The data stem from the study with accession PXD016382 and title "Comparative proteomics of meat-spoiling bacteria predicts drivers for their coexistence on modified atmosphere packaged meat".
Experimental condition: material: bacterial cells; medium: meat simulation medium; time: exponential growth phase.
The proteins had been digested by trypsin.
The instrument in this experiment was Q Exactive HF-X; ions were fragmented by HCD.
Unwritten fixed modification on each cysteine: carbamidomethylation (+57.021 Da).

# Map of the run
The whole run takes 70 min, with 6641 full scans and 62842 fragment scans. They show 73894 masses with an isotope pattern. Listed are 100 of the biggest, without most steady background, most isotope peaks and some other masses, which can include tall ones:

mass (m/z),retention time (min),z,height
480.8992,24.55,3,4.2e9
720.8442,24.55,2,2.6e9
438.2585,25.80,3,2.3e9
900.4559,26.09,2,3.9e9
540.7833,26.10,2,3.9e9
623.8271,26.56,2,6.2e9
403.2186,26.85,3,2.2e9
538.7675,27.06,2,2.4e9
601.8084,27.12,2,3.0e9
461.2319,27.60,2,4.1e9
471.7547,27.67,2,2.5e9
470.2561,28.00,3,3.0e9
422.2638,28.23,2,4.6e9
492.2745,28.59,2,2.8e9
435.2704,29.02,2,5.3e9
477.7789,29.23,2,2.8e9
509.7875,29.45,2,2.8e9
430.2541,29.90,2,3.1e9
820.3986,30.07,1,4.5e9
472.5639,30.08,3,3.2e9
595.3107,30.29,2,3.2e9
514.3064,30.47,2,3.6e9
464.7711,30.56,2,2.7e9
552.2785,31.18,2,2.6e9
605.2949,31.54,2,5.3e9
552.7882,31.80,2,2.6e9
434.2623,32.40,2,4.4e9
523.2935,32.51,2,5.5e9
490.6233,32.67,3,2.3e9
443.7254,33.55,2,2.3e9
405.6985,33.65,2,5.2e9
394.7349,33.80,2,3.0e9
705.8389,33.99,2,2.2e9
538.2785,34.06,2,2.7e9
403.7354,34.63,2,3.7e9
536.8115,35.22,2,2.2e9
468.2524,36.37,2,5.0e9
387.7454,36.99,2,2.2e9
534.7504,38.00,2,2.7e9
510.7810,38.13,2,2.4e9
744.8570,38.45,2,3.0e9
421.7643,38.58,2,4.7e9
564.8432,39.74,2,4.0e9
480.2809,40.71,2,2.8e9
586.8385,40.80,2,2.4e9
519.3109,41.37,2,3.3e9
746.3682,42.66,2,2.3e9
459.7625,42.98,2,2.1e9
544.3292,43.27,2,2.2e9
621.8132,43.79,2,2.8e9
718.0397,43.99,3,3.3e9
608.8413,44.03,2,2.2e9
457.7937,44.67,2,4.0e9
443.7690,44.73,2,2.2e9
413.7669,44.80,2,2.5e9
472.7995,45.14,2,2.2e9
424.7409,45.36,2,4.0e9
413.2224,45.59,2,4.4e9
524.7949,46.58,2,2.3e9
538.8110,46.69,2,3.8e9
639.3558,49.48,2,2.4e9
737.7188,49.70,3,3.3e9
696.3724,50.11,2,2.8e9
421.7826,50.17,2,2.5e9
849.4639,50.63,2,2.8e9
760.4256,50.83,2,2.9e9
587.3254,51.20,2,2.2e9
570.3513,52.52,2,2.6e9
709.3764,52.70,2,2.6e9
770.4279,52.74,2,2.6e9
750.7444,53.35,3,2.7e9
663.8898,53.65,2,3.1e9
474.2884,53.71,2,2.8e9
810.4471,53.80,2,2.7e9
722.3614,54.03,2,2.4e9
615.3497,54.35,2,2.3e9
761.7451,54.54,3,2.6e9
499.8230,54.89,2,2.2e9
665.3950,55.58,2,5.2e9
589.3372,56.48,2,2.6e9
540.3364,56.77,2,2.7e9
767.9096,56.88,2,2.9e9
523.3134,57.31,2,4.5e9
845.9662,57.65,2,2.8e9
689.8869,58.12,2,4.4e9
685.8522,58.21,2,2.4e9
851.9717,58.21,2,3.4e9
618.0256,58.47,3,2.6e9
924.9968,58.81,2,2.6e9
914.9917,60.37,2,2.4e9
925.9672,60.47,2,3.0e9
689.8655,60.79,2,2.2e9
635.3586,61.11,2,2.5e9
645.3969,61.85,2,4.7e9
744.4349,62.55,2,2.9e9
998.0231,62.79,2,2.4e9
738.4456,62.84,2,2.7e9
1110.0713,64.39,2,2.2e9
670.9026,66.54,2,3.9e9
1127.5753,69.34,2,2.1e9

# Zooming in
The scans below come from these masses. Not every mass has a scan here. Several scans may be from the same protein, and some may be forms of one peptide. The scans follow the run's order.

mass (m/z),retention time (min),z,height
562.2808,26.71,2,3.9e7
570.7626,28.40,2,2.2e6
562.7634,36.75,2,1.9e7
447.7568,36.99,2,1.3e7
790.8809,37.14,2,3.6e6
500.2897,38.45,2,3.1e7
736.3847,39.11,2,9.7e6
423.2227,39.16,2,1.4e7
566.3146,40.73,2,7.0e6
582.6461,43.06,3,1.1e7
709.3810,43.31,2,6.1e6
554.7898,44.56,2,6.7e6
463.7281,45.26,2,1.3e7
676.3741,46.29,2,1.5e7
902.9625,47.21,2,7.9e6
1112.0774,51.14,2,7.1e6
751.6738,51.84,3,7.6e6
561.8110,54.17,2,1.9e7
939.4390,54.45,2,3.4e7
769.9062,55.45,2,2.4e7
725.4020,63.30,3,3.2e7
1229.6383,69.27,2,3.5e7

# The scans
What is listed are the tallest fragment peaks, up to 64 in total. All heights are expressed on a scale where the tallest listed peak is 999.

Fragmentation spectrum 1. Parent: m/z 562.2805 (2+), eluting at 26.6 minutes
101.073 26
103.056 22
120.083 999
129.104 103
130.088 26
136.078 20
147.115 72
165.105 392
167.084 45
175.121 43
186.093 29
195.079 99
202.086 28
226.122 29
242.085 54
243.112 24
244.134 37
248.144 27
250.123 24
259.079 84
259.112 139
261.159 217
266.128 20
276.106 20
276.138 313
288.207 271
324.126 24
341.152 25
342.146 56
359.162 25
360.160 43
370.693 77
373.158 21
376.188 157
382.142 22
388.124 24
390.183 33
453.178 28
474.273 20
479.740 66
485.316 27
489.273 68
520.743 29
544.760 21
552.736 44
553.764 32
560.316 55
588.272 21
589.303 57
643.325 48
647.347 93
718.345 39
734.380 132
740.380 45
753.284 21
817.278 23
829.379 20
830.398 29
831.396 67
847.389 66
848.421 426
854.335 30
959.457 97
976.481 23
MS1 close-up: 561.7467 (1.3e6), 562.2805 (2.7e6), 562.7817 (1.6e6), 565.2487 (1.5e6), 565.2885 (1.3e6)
Call: FQNSSAIDNK
Reliability: 99%
From: DUF1002 domain-containing protein (RAK27_13535, A0AAW9JYH9)
Explained peaks:
m/z 147.12: y(1)+
m/z 261.16: y(2)+
m/z 376.19: y(3)+
m/z 489.27: y(4)+
m/z 560.32: y(5)+
m/z 647.35: y(6)+
m/z 734.38: y(7)+
m/z 848.42: y(8)+
m/z 976.48: y(9)+
m/z 276.14: b(2)+
m/z 390.18: b(3)+
m/z 129.10: y(1)-H2O+
m/z 130.09: y(1)-NH3+
m/z 244.13: y(2)-NH3+
m/z 359.16: y(3)-NH3+
m/z 831.40: y(8)-NH3+
m/z 959.46: y(9)-NH3+
m/z 479.74: y(9)-H2O++
m/z 259.11: b(2)-NH3+
m/z 373.16: b(3)-NH3+
m/z 248.14: a(2)+
m/z 553.76: precursor-NH3++
m/z 202.09: internal NS
m/z 243.11: internal QN
m/z 101.07: Q immonium
m/z 120.08: F immonium
Likely also present: QM[+15.9949]EEDADIR, charge 2, m/z 561.75; its peaks: y(1)+ 175.12, b(2)+ 276.11, y(2)+ 288.21, y(4)+ 474.27, y(5)+ 589.30, y(6)+ 718.35, y(7)+ 847.39

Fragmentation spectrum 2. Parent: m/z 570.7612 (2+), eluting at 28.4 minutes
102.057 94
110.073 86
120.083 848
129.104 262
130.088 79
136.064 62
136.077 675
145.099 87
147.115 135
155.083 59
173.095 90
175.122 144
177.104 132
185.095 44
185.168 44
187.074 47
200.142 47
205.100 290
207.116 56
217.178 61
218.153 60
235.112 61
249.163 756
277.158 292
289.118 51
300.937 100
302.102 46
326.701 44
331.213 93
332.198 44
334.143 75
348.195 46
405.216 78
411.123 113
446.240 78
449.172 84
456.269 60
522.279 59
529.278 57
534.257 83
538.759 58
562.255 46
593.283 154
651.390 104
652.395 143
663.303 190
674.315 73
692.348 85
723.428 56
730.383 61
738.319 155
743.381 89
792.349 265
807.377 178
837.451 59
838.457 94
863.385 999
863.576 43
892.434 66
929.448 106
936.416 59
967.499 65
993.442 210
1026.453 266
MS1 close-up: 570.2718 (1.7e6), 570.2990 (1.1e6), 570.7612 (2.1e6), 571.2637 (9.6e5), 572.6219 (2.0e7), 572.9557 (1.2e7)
Call: FGEDVM[+15.9949]NNAK
Reliability: 99%
From: DUF1002 domain-containing protein (RAK27_13535, A0AAW9JYH9)
Explained peaks:
m/z 147.12: y(1)+
m/z 218.15: y(2)+
m/z 332.20: y(3)+
m/z 446.24: y(4)+
m/z 593.28: y(5)+
m/z 692.35: y(6)+
m/z 807.38: y(7)+
m/z 936.42: y(8)+
m/z 993.44: y(9)+
m/z 205.10: b(2)+
m/z 334.14: b(3)+
m/z 449.17: b(4)+
m/z 129.10: y(1)-H2O+
m/z 130.09: y(1)-NH3+
m/z 200.14: y(2)-H2O+
m/z 529.28: y(5)-CH4SO+
m/z 743.38: y(7)-CH4SO+
m/z 929.45: y(9)-CH4SO+
m/z 177.10: a(2)+
m/z 538.76: precursor-CH4SO++
m/z 302.10: internal GED
m/z 102.06: E immonium
m/z 120.08: F immonium

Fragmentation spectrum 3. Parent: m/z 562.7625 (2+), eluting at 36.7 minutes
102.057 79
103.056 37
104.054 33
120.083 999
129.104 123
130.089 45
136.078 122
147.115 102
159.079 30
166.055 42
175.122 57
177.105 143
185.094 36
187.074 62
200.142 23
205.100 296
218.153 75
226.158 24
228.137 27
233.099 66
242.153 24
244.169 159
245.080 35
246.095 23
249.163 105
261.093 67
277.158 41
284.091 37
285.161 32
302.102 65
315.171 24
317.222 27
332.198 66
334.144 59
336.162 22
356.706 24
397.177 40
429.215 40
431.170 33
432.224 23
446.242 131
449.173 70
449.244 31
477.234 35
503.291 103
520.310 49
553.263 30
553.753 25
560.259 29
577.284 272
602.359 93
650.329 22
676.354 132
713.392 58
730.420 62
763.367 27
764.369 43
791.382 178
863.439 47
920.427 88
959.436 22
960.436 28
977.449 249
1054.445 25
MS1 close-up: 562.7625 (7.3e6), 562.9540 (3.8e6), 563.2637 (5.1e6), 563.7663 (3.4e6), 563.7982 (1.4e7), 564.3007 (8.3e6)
Compared with scan 2, this peptide measures about 16.00 Da lighter. Recurring here: that scan's b(2)+, b(3)+, b(4)+, y(1)+, y(2)+, y(3)+ and y(4)+. Moved by the same mass: scan 2's y(5)+ to 577.28, y(6)+ to 676.35, y(7)+ to 791.38, y(8)+ to 920.43, y(9)+ to 977.45.
Call: FGEDVMNNAK
Reliability: 99%
From: DUF1002 domain-containing protein (RAK27_13535, A0AAW9JYH9)
Explained peaks:
m/z 147.12: y(1)+
m/z 218.15: y(2)+
m/z 332.20: y(3)+
m/z 446.24: y(4)+
m/z 577.28: y(5)+
m/z 676.35: y(6)+
m/z 791.38: y(7)+
m/z 920.43: y(8)+
m/z 977.45: y(9)+
m/z 205.10: b(2)+
m/z 334.14: b(3)+
m/z 449.17: b(4)+
m/z 129.10: y(1)-H2O+
m/z 130.09: y(1)-NH3+
m/z 200.14: y(2)-H2O+
m/z 315.17: y(3)-NH3+
m/z 429.22: y(4)-NH3+
m/z 560.26: y(5)-NH3+
m/z 959.44: y(9)-H2O+
m/z 177.11: a(2)+
m/z 553.75: precursor-H2O++
m/z 159.08: internal GE-CO
m/z 187.07: internal GE
m/z 245.08: internal ED
m/z 246.10: internal MN
m/z 284.09: internal GED-H2O
m/z 302.10: internal GED
m/z 102.06: E immonium
m/z 104.05: M immonium
m/z 120.08: F immonium

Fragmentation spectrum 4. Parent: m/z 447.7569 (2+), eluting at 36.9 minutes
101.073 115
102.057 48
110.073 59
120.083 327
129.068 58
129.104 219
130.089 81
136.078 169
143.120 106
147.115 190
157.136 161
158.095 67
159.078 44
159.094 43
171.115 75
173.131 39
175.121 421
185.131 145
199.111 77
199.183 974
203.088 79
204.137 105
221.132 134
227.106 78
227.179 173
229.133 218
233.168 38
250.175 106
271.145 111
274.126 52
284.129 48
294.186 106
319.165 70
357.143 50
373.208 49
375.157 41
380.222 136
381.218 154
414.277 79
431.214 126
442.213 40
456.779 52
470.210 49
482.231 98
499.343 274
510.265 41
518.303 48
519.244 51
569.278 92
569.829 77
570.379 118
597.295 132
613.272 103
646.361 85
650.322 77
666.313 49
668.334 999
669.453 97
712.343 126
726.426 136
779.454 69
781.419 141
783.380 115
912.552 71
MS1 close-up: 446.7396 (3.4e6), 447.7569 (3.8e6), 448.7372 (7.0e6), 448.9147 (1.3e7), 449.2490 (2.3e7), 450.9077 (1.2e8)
Call: LIASESFK
Reliability: 99%
From: Hemolysin family protein (RAK27_03580, A0AAW9JMC5)
Explained peaks:
m/z 147.12: y(1)+
m/z 294.19: y(2)+
m/z 381.22: y(3)+
m/z 510.27: y(4)+
m/z 597.30: y(5)+
m/z 668.33: y(6)+
m/z 781.42: y(7)+
m/z 227.18: b(2)+
m/z 129.10: y(1)-H2O+
m/z 130.09: y(1)-NH3+
m/z 650.32: y(6)-H2O+
m/z 199.18: a(2)+
m/z 375.16: internal ASES
m/z 102.06: E immonium
m/z 120.08: F immonium
Likely also present: IAVMYDGK, charge 2, m/z 448.74; its peaks: b(2)+ 185.13, y(2)+ 204.14, y(3)+ 319.17, y(4)+ 482.23, y(5)+ 613.27, y(6)+ 712.34, y(7)+ 783.38

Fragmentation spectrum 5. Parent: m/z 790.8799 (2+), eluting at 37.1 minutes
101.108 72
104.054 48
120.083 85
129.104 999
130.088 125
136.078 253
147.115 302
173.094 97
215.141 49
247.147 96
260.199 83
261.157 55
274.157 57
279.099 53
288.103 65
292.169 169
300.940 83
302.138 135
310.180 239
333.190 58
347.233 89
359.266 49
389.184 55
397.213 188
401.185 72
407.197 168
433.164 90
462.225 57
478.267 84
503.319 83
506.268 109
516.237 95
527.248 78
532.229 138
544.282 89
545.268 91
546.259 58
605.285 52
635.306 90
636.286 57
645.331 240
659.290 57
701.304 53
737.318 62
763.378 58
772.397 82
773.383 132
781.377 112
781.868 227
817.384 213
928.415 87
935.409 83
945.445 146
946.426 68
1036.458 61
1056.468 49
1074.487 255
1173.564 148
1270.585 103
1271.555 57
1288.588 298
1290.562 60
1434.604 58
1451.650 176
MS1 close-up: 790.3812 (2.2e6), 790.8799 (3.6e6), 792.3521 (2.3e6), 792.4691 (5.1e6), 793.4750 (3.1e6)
Call: KYDVEQGDTFSYK selected as M+1
Reliability: 99%
From: Hemolysin family protein (RAK27_03580, A0AAW9JMC5)
Explained peaks:
m/z 147.12: y(1)+
m/z 310.18: y(2)+
m/z 397.21: y(3)+
m/z 544.28: y(4)+
m/z 645.33: y(5)+
m/z 817.38: y(7)+
m/z 945.45: y(8)+
m/z 1074.49: y(9)+
m/z 1173.56: y(10)+
m/z 1288.59: y(11)+
m/z 1451.65: y(12)+
m/z 292.17: b(2)+
m/z 407.20: b(3)+
m/z 506.27: b(4)+
m/z 635.31: b(5)+
m/z 763.38: b(6)+
m/z 1036.46: b(9)+
m/z 1270.59: b(11)+
m/z 129.10: y(1)-H2O+
m/z 130.09: y(1)-NH3+
m/z 928.42: y(8)-NH3+
m/z 1056.47: y(9)-H2O+
m/z 1271.56: y(11)-NH3+
m/z 636.29: y(11)-NH3++
m/z 274.16: b(2)-H2O+
m/z 389.18: b(3)-H2O+
m/z 101.11: a(1)+
m/z 781.38: precursor-H2O++
m/z 781.87: precursor-NH3++
m/z 279.10: internal YD
m/z 120.08: F immonium
m/z 136.08: Y immonium

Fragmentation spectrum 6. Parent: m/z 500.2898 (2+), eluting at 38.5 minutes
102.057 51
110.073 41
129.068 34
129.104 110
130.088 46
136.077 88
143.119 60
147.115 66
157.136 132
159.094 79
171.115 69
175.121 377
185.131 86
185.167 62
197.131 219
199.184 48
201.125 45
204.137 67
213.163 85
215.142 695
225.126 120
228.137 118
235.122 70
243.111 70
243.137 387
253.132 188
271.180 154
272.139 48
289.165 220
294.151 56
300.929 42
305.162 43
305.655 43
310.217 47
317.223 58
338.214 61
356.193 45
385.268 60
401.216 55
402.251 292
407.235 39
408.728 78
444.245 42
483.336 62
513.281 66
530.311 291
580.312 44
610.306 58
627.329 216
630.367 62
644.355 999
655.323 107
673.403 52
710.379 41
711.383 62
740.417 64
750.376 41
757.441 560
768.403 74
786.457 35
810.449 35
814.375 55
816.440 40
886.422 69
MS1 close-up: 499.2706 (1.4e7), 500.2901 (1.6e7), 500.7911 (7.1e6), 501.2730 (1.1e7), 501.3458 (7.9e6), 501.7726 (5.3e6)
Call: ELINQLNR
Reliability: 99%
From: DUF1002 domain-containing protein (RAK27_13535, A0AAW9JYH9)
Explained peaks:
m/z 175.12: y(1)+
m/z 289.17: y(2)+
m/z 402.25: y(3)+
m/z 530.31: y(4)+
m/z 644.36: y(5)+
m/z 757.44: y(6)+
m/z 243.14: b(2)+
m/z 272.14: y(2)-NH3+
m/z 513.28: y(4)-NH3+
m/z 627.33: y(5)-NH3+
m/z 740.42: y(6)-NH3+
m/z 225.13: b(2)-H2O+
m/z 338.21: b(3)-H2O+
m/z 580.31: b(5)-H2O+
m/z 102.06: a(1)+
m/z 215.14: a(2)+
m/z 228.14: internal IN
m/z 243.11: internal NQ

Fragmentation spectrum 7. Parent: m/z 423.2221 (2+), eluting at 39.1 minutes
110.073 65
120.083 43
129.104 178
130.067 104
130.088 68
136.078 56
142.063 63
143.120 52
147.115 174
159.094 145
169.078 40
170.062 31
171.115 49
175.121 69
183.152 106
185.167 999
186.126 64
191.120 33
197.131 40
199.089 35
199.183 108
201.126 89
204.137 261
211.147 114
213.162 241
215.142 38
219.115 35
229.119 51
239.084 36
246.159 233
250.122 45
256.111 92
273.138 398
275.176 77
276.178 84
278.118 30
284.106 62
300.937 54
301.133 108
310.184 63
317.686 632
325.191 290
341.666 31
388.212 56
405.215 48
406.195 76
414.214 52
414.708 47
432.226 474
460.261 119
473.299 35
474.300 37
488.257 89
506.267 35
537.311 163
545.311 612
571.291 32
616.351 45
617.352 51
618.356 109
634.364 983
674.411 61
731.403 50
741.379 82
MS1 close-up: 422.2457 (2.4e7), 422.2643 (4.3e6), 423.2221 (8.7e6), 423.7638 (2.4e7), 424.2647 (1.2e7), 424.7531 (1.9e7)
Call: NWLGEAR
Reliability: 95%
From: DUF1002 domain-containing protein (RAK27_13535, A0AAW9JYH9)
Explained peaks:
m/z 175.12: y(1)+
m/z 246.16: y(2)+
m/z 432.23: y(4)+
m/z 545.31: y(5)+
m/z 301.13: b(2)+
m/z 414.21: b(3)+
m/z 284.11: b(2)-NH3+
m/z 273.14: a(2)+
m/z 414.71: precursor-NH3++
m/z 159.09: W immonium

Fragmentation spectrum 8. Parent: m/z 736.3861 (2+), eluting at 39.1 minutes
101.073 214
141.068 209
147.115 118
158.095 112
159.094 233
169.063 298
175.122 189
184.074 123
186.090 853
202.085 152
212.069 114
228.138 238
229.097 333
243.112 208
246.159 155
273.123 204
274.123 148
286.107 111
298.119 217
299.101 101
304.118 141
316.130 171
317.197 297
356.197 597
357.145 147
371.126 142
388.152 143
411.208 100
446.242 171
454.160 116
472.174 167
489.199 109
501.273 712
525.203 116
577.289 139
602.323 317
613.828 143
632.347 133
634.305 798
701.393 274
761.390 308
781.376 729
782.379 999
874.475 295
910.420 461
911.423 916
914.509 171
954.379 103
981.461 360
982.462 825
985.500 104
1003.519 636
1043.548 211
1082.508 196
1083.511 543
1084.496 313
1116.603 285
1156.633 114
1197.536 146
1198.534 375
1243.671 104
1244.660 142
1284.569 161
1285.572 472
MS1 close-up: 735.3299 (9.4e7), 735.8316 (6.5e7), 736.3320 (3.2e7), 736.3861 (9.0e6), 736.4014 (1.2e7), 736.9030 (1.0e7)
Call: NNSLENVVTPEQK
Reliability: 99%
From: DUF1002 domain-containing protein (RAK27_13535, A0AAW9JYH9)
Explained peaks:
m/z 147.12: y(1)+
m/z 501.27: y(4)+
m/z 602.32: y(5)+
m/z 701.39: y(6)+
m/z 914.51: y(8)+
m/z 1043.55: y(9)+
m/z 1156.63: y(10)+
m/z 1243.67: y(11)+
m/z 229.10: b(2)+
m/z 316.13: b(3)+
m/z 613.83: y(11)-NH3++
m/z 212.07: b(2)-NH3+
m/z 298.12: b(3)-H2O+
m/z 299.10: b(3)-NH3+
m/z 411.21: b(4)-H2O+
m/z 101.07: Q immonium
Likely also present: ANSDTAEFGMEAAR, charge 2, m/z 735.33; its peaks: y(1)+ 175.12, b(2)+ 186.09, y(2)+ 246.16, b(3)+ 273.12, y(3)+ 317.20, b(4)+ 388.15, y(4)+ 446.24, b(5)+ 489.20, y(5)+ 577.29, y(6)+ 634.31, y(7)+ 781.38, y(8)+ 910.42, y(9)+ 981.46, y(10)+ 1082.51, y(11)+ 1197.54, y(12)+ 1284.57

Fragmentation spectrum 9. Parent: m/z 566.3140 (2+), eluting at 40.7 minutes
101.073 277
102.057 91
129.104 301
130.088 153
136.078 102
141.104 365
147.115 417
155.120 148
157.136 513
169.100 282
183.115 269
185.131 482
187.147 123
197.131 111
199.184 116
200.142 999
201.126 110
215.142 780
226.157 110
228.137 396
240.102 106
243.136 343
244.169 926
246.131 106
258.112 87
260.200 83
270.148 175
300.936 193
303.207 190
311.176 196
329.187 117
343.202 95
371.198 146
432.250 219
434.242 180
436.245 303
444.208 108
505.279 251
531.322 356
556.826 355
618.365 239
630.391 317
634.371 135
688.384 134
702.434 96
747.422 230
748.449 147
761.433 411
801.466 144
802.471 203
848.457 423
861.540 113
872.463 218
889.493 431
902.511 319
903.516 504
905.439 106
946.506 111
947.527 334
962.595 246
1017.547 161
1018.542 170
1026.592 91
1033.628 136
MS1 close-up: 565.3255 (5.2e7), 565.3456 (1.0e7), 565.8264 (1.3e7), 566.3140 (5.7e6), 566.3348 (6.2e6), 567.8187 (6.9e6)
Call: LEQMVVEGVK
Reliability: 99%
From: Hemolysin family protein (RAK27_03580, A0AAW9JMC5)
Explained peaks:
m/z 147.12: y(1)+
m/z 303.21: y(3)+
m/z 432.25: y(4)+
m/z 531.32: y(5)+
m/z 630.39: y(6)+
m/z 761.43: y(7)+
m/z 889.49: y(8)+
m/z 1018.54: y(9)+
m/z 243.14: b(2)+
m/z 371.20: b(3)+
m/z 129.10: y(1)-H2O+
m/z 130.09: y(1)-NH3+
m/z 872.46: y(8)-NH3+
m/z 436.25: y(8)-H2O++
m/z 215.14: a(2)+
m/z 343.20: a(3)+
m/z 101.07: Q immonium
m/z 102.06: E immonium
Likely also present: AIVTEIAGTTR, charge 2, m/z 566.33; its peaks: b(2)+ 185.13, y(4)+ 434.24, y(5)+ 505.28, y(6)+ 618.37, y(8)+ 848.46, y(9)+ 947.53

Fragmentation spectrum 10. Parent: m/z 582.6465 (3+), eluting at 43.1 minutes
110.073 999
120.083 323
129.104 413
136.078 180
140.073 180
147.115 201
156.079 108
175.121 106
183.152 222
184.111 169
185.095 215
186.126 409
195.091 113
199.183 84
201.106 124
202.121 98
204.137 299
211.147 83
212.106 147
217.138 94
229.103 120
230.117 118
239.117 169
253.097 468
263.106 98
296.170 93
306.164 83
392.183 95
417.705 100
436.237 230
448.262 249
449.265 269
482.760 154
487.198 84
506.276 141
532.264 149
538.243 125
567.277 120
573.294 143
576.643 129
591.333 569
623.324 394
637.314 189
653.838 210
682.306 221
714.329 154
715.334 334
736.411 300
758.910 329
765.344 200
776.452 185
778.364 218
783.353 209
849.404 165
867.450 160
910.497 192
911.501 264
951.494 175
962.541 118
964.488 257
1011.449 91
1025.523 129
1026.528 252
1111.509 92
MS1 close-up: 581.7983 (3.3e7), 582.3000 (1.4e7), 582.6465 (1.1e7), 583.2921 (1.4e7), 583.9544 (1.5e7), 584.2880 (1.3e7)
Call: QTPINETWGKPAFTR
Reliability: 80%
From: DUF1002 domain-containing protein (RAK27_13535, A0AAW9JYH9), if the peptide is right
Explained peaks:
m/z 175.12: y(1)+
m/z 591.33: y(5)+
m/z 296.17: y(5)++
m/z 776.45: y(7)+
m/z 962.54: y(8)+
m/z 653.84: y(11)++
m/z 758.91: y(13)++
m/z 506.28: y(13)+++
m/z 230.12: b(2)+
m/z 212.11: b(2)-H2O+
m/z 202.12: a(2)+
m/z 576.64: precursor-H2O+++
m/z 120.08: F immonium

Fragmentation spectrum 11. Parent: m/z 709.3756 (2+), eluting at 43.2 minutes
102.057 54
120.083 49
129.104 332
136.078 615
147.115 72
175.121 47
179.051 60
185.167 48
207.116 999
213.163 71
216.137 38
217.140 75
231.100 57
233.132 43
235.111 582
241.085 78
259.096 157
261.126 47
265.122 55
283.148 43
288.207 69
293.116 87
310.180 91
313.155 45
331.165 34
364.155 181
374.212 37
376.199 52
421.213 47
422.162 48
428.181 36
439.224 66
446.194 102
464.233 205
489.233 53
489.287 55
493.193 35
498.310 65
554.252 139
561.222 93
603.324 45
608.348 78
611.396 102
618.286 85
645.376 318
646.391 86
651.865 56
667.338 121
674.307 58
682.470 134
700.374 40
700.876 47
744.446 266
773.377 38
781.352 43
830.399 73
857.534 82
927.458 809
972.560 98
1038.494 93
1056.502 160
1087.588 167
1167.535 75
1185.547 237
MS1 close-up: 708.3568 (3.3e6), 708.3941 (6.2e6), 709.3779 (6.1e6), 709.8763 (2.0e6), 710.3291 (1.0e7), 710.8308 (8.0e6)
Call: DSKDDIVGVINSR
Reliability: 99%
From: Hemolysin family protein (RAK27_03580, A0AAW9JMC5)
Explained peaks:
m/z 175.12: y(1)+
m/z 376.20: y(3)+
m/z 489.29: y(4)+
m/z 645.38: y(6)+
m/z 744.45: y(7)+
m/z 857.53: y(8)+
m/z 972.56: y(9)+
m/z 1087.59: y(10)+
m/z 608.35: y(11)++
m/z 651.87: y(12)++
m/z 331.17: b(3)+
m/z 446.19: b(4)+
m/z 561.22: b(5)+
m/z 674.31: b(6)+
m/z 773.38: b(7)+
m/z 830.40: b(8)+
m/z 313.16: b(3)-H2O+
m/z 428.18: b(4)-H2O+
m/z 700.37: precursor-H2O++
m/z 700.88: precursor-H2O++ iso1
Likely also present: AYEEPYLDEYK, charge 2, m/z 710.33; its peaks: y(1)+ 147.12, b(2)+ 235.11, y(2)+ 310.18, b(3)+ 364.16, y(3)+ 439.22, y(4)+ 554.25, y(5)+ 667.34, y(7)+ 927.46, y(8)+ 1056.50, y(9)+ 1185.55

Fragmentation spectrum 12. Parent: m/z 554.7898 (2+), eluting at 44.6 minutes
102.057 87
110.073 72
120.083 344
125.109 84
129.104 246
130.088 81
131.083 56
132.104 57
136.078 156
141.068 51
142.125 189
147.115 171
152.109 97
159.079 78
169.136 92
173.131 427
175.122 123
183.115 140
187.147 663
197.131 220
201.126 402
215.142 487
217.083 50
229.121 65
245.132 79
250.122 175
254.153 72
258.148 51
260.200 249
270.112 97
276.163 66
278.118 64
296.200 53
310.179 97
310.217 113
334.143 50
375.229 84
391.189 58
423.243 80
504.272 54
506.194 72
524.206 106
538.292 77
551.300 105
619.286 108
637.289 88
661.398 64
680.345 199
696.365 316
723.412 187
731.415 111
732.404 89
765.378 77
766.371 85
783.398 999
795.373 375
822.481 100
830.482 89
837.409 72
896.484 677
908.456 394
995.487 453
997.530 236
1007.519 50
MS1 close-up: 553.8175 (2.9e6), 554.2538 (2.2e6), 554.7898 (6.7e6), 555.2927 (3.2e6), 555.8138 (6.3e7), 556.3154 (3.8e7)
Call: LSLDEQFTR
Reliability: 90%
From: Hemolysin family protein (RAK27_03580, A0AAW9JMC5)
Explained peaks:
m/z 175.12: y(1)+
m/z 423.24: y(3)+
m/z 551.30: y(4)+
m/z 680.35: y(5)+
m/z 795.37: y(6)+
m/z 908.46: y(7)+
m/z 995.49: y(8)+
m/z 201.13: b(2)+
m/z 183.12: b(2)-H2O+
m/z 296.20: b(3)-H2O+
m/z 173.13: a(2)+
m/z 102.06: E immonium
m/z 120.08: F immonium
Likely also present: ISAAFDIDEK, charge 2, m/z 554.79; its peaks: y(1)+ 147.12, y(3)+ 391.19, y(4)+ 504.27, y(6)+ 766.37, y(7)+ 837.41

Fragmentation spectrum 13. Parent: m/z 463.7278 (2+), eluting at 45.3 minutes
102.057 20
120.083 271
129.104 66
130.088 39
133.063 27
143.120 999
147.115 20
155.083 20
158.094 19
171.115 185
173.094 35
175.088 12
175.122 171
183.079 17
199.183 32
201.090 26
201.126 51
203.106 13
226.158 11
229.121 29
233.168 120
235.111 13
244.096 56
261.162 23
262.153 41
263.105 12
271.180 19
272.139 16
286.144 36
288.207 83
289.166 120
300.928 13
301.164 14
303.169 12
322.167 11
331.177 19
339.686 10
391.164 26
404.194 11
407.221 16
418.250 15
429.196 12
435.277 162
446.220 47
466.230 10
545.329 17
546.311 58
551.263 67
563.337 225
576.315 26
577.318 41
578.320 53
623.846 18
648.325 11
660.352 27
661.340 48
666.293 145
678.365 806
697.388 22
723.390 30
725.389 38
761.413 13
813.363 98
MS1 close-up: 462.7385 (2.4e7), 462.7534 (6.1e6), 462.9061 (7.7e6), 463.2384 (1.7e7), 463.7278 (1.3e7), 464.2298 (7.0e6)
Call: IFDFDNR
Reliability: 99%
From: Hemolysin family protein (RAK27_03580, A0AAW9JMC5)
Explained peaks:
m/z 175.12: y(1)+
m/z 289.17: y(2)+
m/z 404.19: y(3)+
m/z 551.26: y(4)+
m/z 666.29: y(5)+
m/z 813.36: y(6)+
m/z 261.16: b(2)+
m/z 158.09: y(1)-NH3+
m/z 272.14: y(2)-NH3+
m/z 233.17: a(2)+
m/z 120.08: F immonium

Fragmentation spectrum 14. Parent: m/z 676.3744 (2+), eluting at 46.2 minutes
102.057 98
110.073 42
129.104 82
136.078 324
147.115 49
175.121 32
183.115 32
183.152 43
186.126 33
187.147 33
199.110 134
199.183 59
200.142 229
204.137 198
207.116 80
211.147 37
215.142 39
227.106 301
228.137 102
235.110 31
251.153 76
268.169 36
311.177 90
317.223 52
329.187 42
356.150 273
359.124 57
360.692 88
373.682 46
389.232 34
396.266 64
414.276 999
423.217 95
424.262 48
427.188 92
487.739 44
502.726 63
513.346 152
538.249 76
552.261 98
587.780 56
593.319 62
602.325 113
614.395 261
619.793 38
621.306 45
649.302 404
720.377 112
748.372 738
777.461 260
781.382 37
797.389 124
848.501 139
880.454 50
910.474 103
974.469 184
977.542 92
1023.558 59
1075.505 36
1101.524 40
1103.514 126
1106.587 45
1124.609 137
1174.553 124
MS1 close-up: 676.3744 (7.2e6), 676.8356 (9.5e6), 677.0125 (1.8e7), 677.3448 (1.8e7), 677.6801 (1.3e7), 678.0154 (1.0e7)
Call: NITLITTEQYR
Reliability: 99%
From: DUF1002 domain-containing protein (RAK27_13535, A0AAW9JYH9)
Explained peaks:
m/z 175.12: y(1)+
m/z 797.39: y(6)+
m/z 910.47: y(7)+
m/z 1023.56: y(8)+
m/z 1124.61: y(9)+
m/z 228.14: b(2)+
m/z 329.19: b(3)+
m/z 311.18: b(3)-H2O+
m/z 424.26: b(4)-H2O+
m/z 200.14: a(2)+
m/z 102.06: E immonium
m/z 136.08: Y immonium

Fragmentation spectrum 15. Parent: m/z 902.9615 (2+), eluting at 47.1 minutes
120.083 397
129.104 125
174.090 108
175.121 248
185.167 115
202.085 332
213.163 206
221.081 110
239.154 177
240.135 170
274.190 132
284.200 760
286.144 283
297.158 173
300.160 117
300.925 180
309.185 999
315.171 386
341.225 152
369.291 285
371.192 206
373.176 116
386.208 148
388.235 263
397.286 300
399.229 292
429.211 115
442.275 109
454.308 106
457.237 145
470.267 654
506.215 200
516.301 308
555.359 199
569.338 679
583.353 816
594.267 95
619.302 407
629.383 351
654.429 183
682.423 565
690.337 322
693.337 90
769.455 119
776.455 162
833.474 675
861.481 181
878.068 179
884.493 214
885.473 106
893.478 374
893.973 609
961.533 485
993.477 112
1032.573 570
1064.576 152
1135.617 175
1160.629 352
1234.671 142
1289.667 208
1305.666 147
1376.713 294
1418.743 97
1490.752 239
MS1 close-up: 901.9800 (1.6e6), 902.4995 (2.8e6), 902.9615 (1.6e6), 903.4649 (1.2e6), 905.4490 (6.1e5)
Call: NSLNSEQAQGFLQNVR
Reliability: 99%
From: DUF1002 domain-containing protein (RAK27_13535, A0AAW9JYH9)
Explained peaks:
m/z 175.12: y(1)+
m/z 274.19: y(2)+
m/z 388.24: y(3)+
m/z 516.30: y(4)+
m/z 629.38: y(5)+
m/z 776.46: y(6)+
m/z 833.47: y(7)+
m/z 961.53: y(8)+
m/z 1032.57: y(9)+
m/z 1160.63: y(10)+
m/z 1289.67: y(11)+
m/z 1376.71: y(12)+
m/z 1490.75: y(13)+
m/z 202.09: b(2)+
m/z 315.17: b(3)+
m/z 429.21: b(4)+
m/z 297.16: b(3)-H2O+
m/z 174.09: a(2)+
m/z 120.08: F immonium

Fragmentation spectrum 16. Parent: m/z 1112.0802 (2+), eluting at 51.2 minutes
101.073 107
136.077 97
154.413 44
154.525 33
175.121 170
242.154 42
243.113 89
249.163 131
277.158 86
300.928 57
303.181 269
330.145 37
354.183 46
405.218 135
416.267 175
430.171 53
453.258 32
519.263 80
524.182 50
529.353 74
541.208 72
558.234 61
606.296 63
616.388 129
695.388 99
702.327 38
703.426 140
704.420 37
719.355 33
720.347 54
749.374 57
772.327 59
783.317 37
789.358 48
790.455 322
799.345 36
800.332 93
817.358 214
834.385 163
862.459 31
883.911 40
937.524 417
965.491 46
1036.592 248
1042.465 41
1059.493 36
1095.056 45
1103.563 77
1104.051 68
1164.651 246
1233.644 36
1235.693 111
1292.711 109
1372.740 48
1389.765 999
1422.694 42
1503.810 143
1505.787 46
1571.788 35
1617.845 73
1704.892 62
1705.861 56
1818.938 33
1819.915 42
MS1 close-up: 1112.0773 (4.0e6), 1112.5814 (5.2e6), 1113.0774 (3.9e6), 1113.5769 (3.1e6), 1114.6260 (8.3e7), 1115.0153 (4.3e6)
Call: YLQNSNNPGAQVFSSSLIQR
Reliability: 99%
From: DUF1002 domain-containing protein (RAK27_13535, A0AAW9JYH9)
Explained peaks:
m/z 175.12: y(1)+
m/z 303.18: y(2)+
m/z 416.27: y(3)+
m/z 529.35: y(4)+
m/z 616.39: y(5)+
m/z 790.46: y(7)+
m/z 937.52: y(8)+
m/z 1036.59: y(9)+
m/z 1164.65: y(10)+
m/z 1235.69: y(11)+
m/z 1292.71: y(12)+
m/z 1389.77: y(13)+
m/z 695.39: y(13)++
m/z 1503.81: y(14)+
m/z 1617.85: y(15)+
m/z 1704.89: y(16)+
m/z 1818.94: y(17)+
m/z 277.16: b(2)+
m/z 405.22: b(3)+
m/z 519.26: b(4)+
m/z 606.30: b(5)+
m/z 720.35: b(6)+
m/z 834.39: b(7)+
m/z 1059.49: b(10)+
m/z 1372.74: y(13)-NH3+
m/z 965.49: y(18)-NH3++
m/z 702.33: b(6)-H2O+
m/z 817.36: b(7)-NH3+
m/z 1042.47: b(10)-NH3+
m/z 249.16: a(2)+
m/z 1103.56: precursor-NH3++
m/z 242.15: internal LQ
m/z 243.11: internal QN
m/z 330.15: internal QNS
m/z 354.18: internal PGAQ
m/z 430.17: internal NSNN
m/z 101.07: Q immonium
m/z 136.08: Y immonium

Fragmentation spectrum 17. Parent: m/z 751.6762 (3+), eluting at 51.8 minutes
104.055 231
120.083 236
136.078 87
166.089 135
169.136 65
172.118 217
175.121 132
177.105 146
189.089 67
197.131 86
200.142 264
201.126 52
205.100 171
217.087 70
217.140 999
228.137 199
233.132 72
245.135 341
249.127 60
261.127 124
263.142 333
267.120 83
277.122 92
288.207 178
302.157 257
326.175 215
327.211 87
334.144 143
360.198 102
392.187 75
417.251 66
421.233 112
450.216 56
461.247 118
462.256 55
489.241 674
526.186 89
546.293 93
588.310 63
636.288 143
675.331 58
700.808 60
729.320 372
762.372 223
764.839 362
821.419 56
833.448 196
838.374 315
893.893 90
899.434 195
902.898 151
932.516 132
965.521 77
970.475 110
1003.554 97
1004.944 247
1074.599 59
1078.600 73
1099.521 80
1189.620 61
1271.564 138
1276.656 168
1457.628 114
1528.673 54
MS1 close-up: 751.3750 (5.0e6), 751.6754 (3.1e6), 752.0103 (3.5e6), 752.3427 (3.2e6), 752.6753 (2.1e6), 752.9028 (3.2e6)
Call: MLGFEFAGEGDEAHSEEELR
Reliability: 99%
From: Hemolysin family protein (RAK27_03580, A0AAW9JMC5)
Explained peaks:
m/z 175.12: y(1)+
m/z 288.21: y(2)+
m/z 417.25: y(3)+
m/z 546.29: y(4)+
m/z 762.37: y(6)+
m/z 899.43: y(7)+
m/z 450.22: y(7)++
m/z 970.48: y(8)+
m/z 1099.52: y(9)+
m/z 1271.56: y(11)+
m/z 636.29: y(11)++
m/z 700.81: y(12)++
m/z 1457.63: y(13)+
m/z 729.32: y(13)++
m/z 1528.67: y(14)+
m/z 764.84: y(14)++
m/z 838.37: y(15)++
m/z 902.90: y(16)++
m/z 1004.94: y(18)++
m/z 245.14: b(2)+
m/z 302.16: b(3)+
m/z 893.89: y(16)-H2O++
m/z 217.14: a(2)+
m/z 177.11: internal GF-CO
m/z 205.10: internal GF
m/z 249.13: internal FE-CO
m/z 277.12: internal FE
m/z 334.14: internal GFE
m/z 104.06: M immonium
m/z 120.08: F immonium

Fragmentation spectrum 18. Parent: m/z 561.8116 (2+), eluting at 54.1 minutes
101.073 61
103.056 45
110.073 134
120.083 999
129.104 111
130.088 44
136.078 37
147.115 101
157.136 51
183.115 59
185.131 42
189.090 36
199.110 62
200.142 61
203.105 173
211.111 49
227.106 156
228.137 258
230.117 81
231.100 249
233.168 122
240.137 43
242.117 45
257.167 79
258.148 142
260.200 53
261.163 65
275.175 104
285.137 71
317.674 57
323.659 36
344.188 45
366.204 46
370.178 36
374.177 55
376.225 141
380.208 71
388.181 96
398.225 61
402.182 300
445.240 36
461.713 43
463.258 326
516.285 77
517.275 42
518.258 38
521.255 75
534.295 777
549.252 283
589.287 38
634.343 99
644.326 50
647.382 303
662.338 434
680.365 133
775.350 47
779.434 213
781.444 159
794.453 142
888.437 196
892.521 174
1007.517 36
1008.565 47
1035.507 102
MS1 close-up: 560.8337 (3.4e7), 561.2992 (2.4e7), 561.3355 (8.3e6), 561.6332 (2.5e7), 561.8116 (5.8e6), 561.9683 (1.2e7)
Call: TEIVNFMIR
Reliability: 90%
From: DUF1002 domain-containing protein (RAK27_13535, A0AAW9JYH9)
Explained peaks:
m/z 680.37: y(5)+
m/z 779.43: y(6)+
m/z 892.52: y(7)+
m/z 231.10: b(2)+
m/z 344.19: b(3)+
m/z 203.11: a(2)+
m/z 120.08: F immonium

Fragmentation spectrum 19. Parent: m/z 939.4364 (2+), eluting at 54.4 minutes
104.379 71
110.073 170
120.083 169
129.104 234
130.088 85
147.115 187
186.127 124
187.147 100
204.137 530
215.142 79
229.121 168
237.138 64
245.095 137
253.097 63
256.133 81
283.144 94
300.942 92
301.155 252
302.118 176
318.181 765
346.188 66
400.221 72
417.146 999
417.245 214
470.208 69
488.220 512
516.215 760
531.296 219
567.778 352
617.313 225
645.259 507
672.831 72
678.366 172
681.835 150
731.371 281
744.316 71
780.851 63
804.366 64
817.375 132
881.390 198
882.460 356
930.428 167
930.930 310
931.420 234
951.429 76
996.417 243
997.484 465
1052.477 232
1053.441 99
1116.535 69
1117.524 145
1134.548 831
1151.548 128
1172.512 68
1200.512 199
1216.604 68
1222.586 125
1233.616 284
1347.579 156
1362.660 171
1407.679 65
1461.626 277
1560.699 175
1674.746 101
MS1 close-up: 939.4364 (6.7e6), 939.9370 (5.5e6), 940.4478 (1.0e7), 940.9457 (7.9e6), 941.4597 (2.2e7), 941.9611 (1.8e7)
Call: no reliable match

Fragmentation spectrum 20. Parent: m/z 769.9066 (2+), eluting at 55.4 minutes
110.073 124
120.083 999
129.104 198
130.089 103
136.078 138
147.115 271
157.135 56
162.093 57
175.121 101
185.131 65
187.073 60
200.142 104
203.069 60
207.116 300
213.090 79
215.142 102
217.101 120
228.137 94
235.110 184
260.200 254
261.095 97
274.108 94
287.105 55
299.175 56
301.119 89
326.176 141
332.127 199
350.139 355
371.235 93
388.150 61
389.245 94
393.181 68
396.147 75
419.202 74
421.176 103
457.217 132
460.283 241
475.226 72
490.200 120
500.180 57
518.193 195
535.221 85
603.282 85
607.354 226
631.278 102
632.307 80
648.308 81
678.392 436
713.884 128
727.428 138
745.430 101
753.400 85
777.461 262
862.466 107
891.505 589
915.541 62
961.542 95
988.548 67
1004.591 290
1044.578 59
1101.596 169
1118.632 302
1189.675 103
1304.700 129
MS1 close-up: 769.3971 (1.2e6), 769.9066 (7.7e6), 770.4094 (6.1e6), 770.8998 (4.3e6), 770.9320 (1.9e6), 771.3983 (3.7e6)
Call: FSDANLNVAFAEIK
Reliability: 99%
From: DUF1002 domain-containing protein (RAK27_13535, A0AAW9JYH9)
Explained peaks:
m/z 147.12: y(1)+
m/z 260.20: y(2)+
m/z 389.25: y(3)+
m/z 460.28: y(4)+
m/z 607.35: y(5)+
m/z 678.39: y(6)+
m/z 777.46: y(7)+
m/z 891.51: y(8)+
m/z 1004.59: y(9)+
m/z 1118.63: y(10)+
m/z 1189.68: y(11)+
m/z 1304.70: y(12)+
m/z 235.11: b(2)+
m/z 350.14: b(3)+
m/z 421.18: b(4)+
m/z 535.22: b(5)+
m/z 648.31: b(6)+
m/z 129.10: y(1)-H2O+
m/z 130.09: y(1)-NH3+
m/z 371.24: y(3)-H2O+
m/z 217.10: b(2)-H2O+
m/z 332.13: b(3)-H2O+
m/z 518.19: b(5)-NH3+
m/z 631.28: b(6)-NH3+
m/z 207.12: a(2)+
m/z 393.18: a(4)+
m/z 187.07: internal DA
m/z 200.14: internal NL-CO
m/z 203.07: internal SD
m/z 228.14: internal NL
m/z 274.11: internal SDA
m/z 299.18: internal ANL
m/z 301.12: internal DAN
m/z 388.15: internal SDAN
m/z 120.08: F immonium

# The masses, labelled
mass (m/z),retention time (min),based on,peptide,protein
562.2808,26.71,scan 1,FQNSSAIDNK,DUF1002 domain-containing protein (A0AAW9JYH9)
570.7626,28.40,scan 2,FGEDVM[+15.9949]NNAK,DUF1002 domain-containing protein (A0AAW9JYH9)
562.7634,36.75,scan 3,FGEDVMNNAK,DUF1002 domain-containing protein (A0AAW9JYH9)
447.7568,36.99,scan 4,LIASESFK,Hemolysin family protein (A0AAW9JMC5)
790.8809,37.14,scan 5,KYDVEQGDTFSYK selected as M+1,Hemolysin family protein (A0AAW9JMC5)
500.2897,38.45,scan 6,ELINQLNR,DUF1002 domain-containing protein (A0AAW9JYH9)
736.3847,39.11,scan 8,NNSLENVVTPEQK,DUF1002 domain-containing protein (A0AAW9JYH9)
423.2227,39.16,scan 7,NWLGEAR,DUF1002 domain-containing protein (A0AAW9JYH9)
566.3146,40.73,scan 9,LEQMVVEGVK,Hemolysin family protein (A0AAW9JMC5)
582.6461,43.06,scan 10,QTPINETWGKPAFTR (uncertain),"DUF1002 domain-containing protein (A0AAW9JYH9), if the peptide is right"
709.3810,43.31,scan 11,DSKDDIVGVINSR,Hemolysin family protein (A0AAW9JMC5)
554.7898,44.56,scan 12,LSLDEQFTR,Hemolysin family protein (A0AAW9JMC5)
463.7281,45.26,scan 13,IFDFDNR,Hemolysin family protein (A0AAW9JMC5)
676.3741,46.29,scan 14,NITLITTEQYR,DUF1002 domain-containing protein (A0AAW9JYH9)
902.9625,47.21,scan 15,NSLNSEQAQGFLQNVR,DUF1002 domain-containing protein (A0AAW9JYH9)
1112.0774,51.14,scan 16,YLQNSNNPGAQVFSSSLIQR,DUF1002 domain-containing protein (A0AAW9JYH9)
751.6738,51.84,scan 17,MLGFEFAGEGDEAHSEEELR,Hemolysin family protein (A0AAW9JMC5)
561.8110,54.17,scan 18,TEIVNFMIR,DUF1002 domain-containing protein (A0AAW9JYH9)
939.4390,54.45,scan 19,no label,-
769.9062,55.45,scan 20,FSDANLNVAFAEIK,DUF1002 domain-containing protein (A0AAW9JYH9)
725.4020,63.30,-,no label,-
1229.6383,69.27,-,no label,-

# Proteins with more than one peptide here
- Scans 1, 2, 3, 6, 7, 8, 14, 15, 16, 18 and 20: 10 peptides of DUF1002 domain-containing protein (RAK27_13535, A0AAW9JYH9). These scans cover residues 80-99, 115-125, 194-207 and 236-308 of its 323 residues. Scan 10 may belong here too.
- Scans 4, 5, 9, 11, 12, 13 and 17: 7 peptides of Hemolysin family protein (RAK27_03580, A0AAW9JMC5). These scans cover residues 35-44, 167-194, 209-215, 242-250, 256-268 and 398-410 of its 434 residues.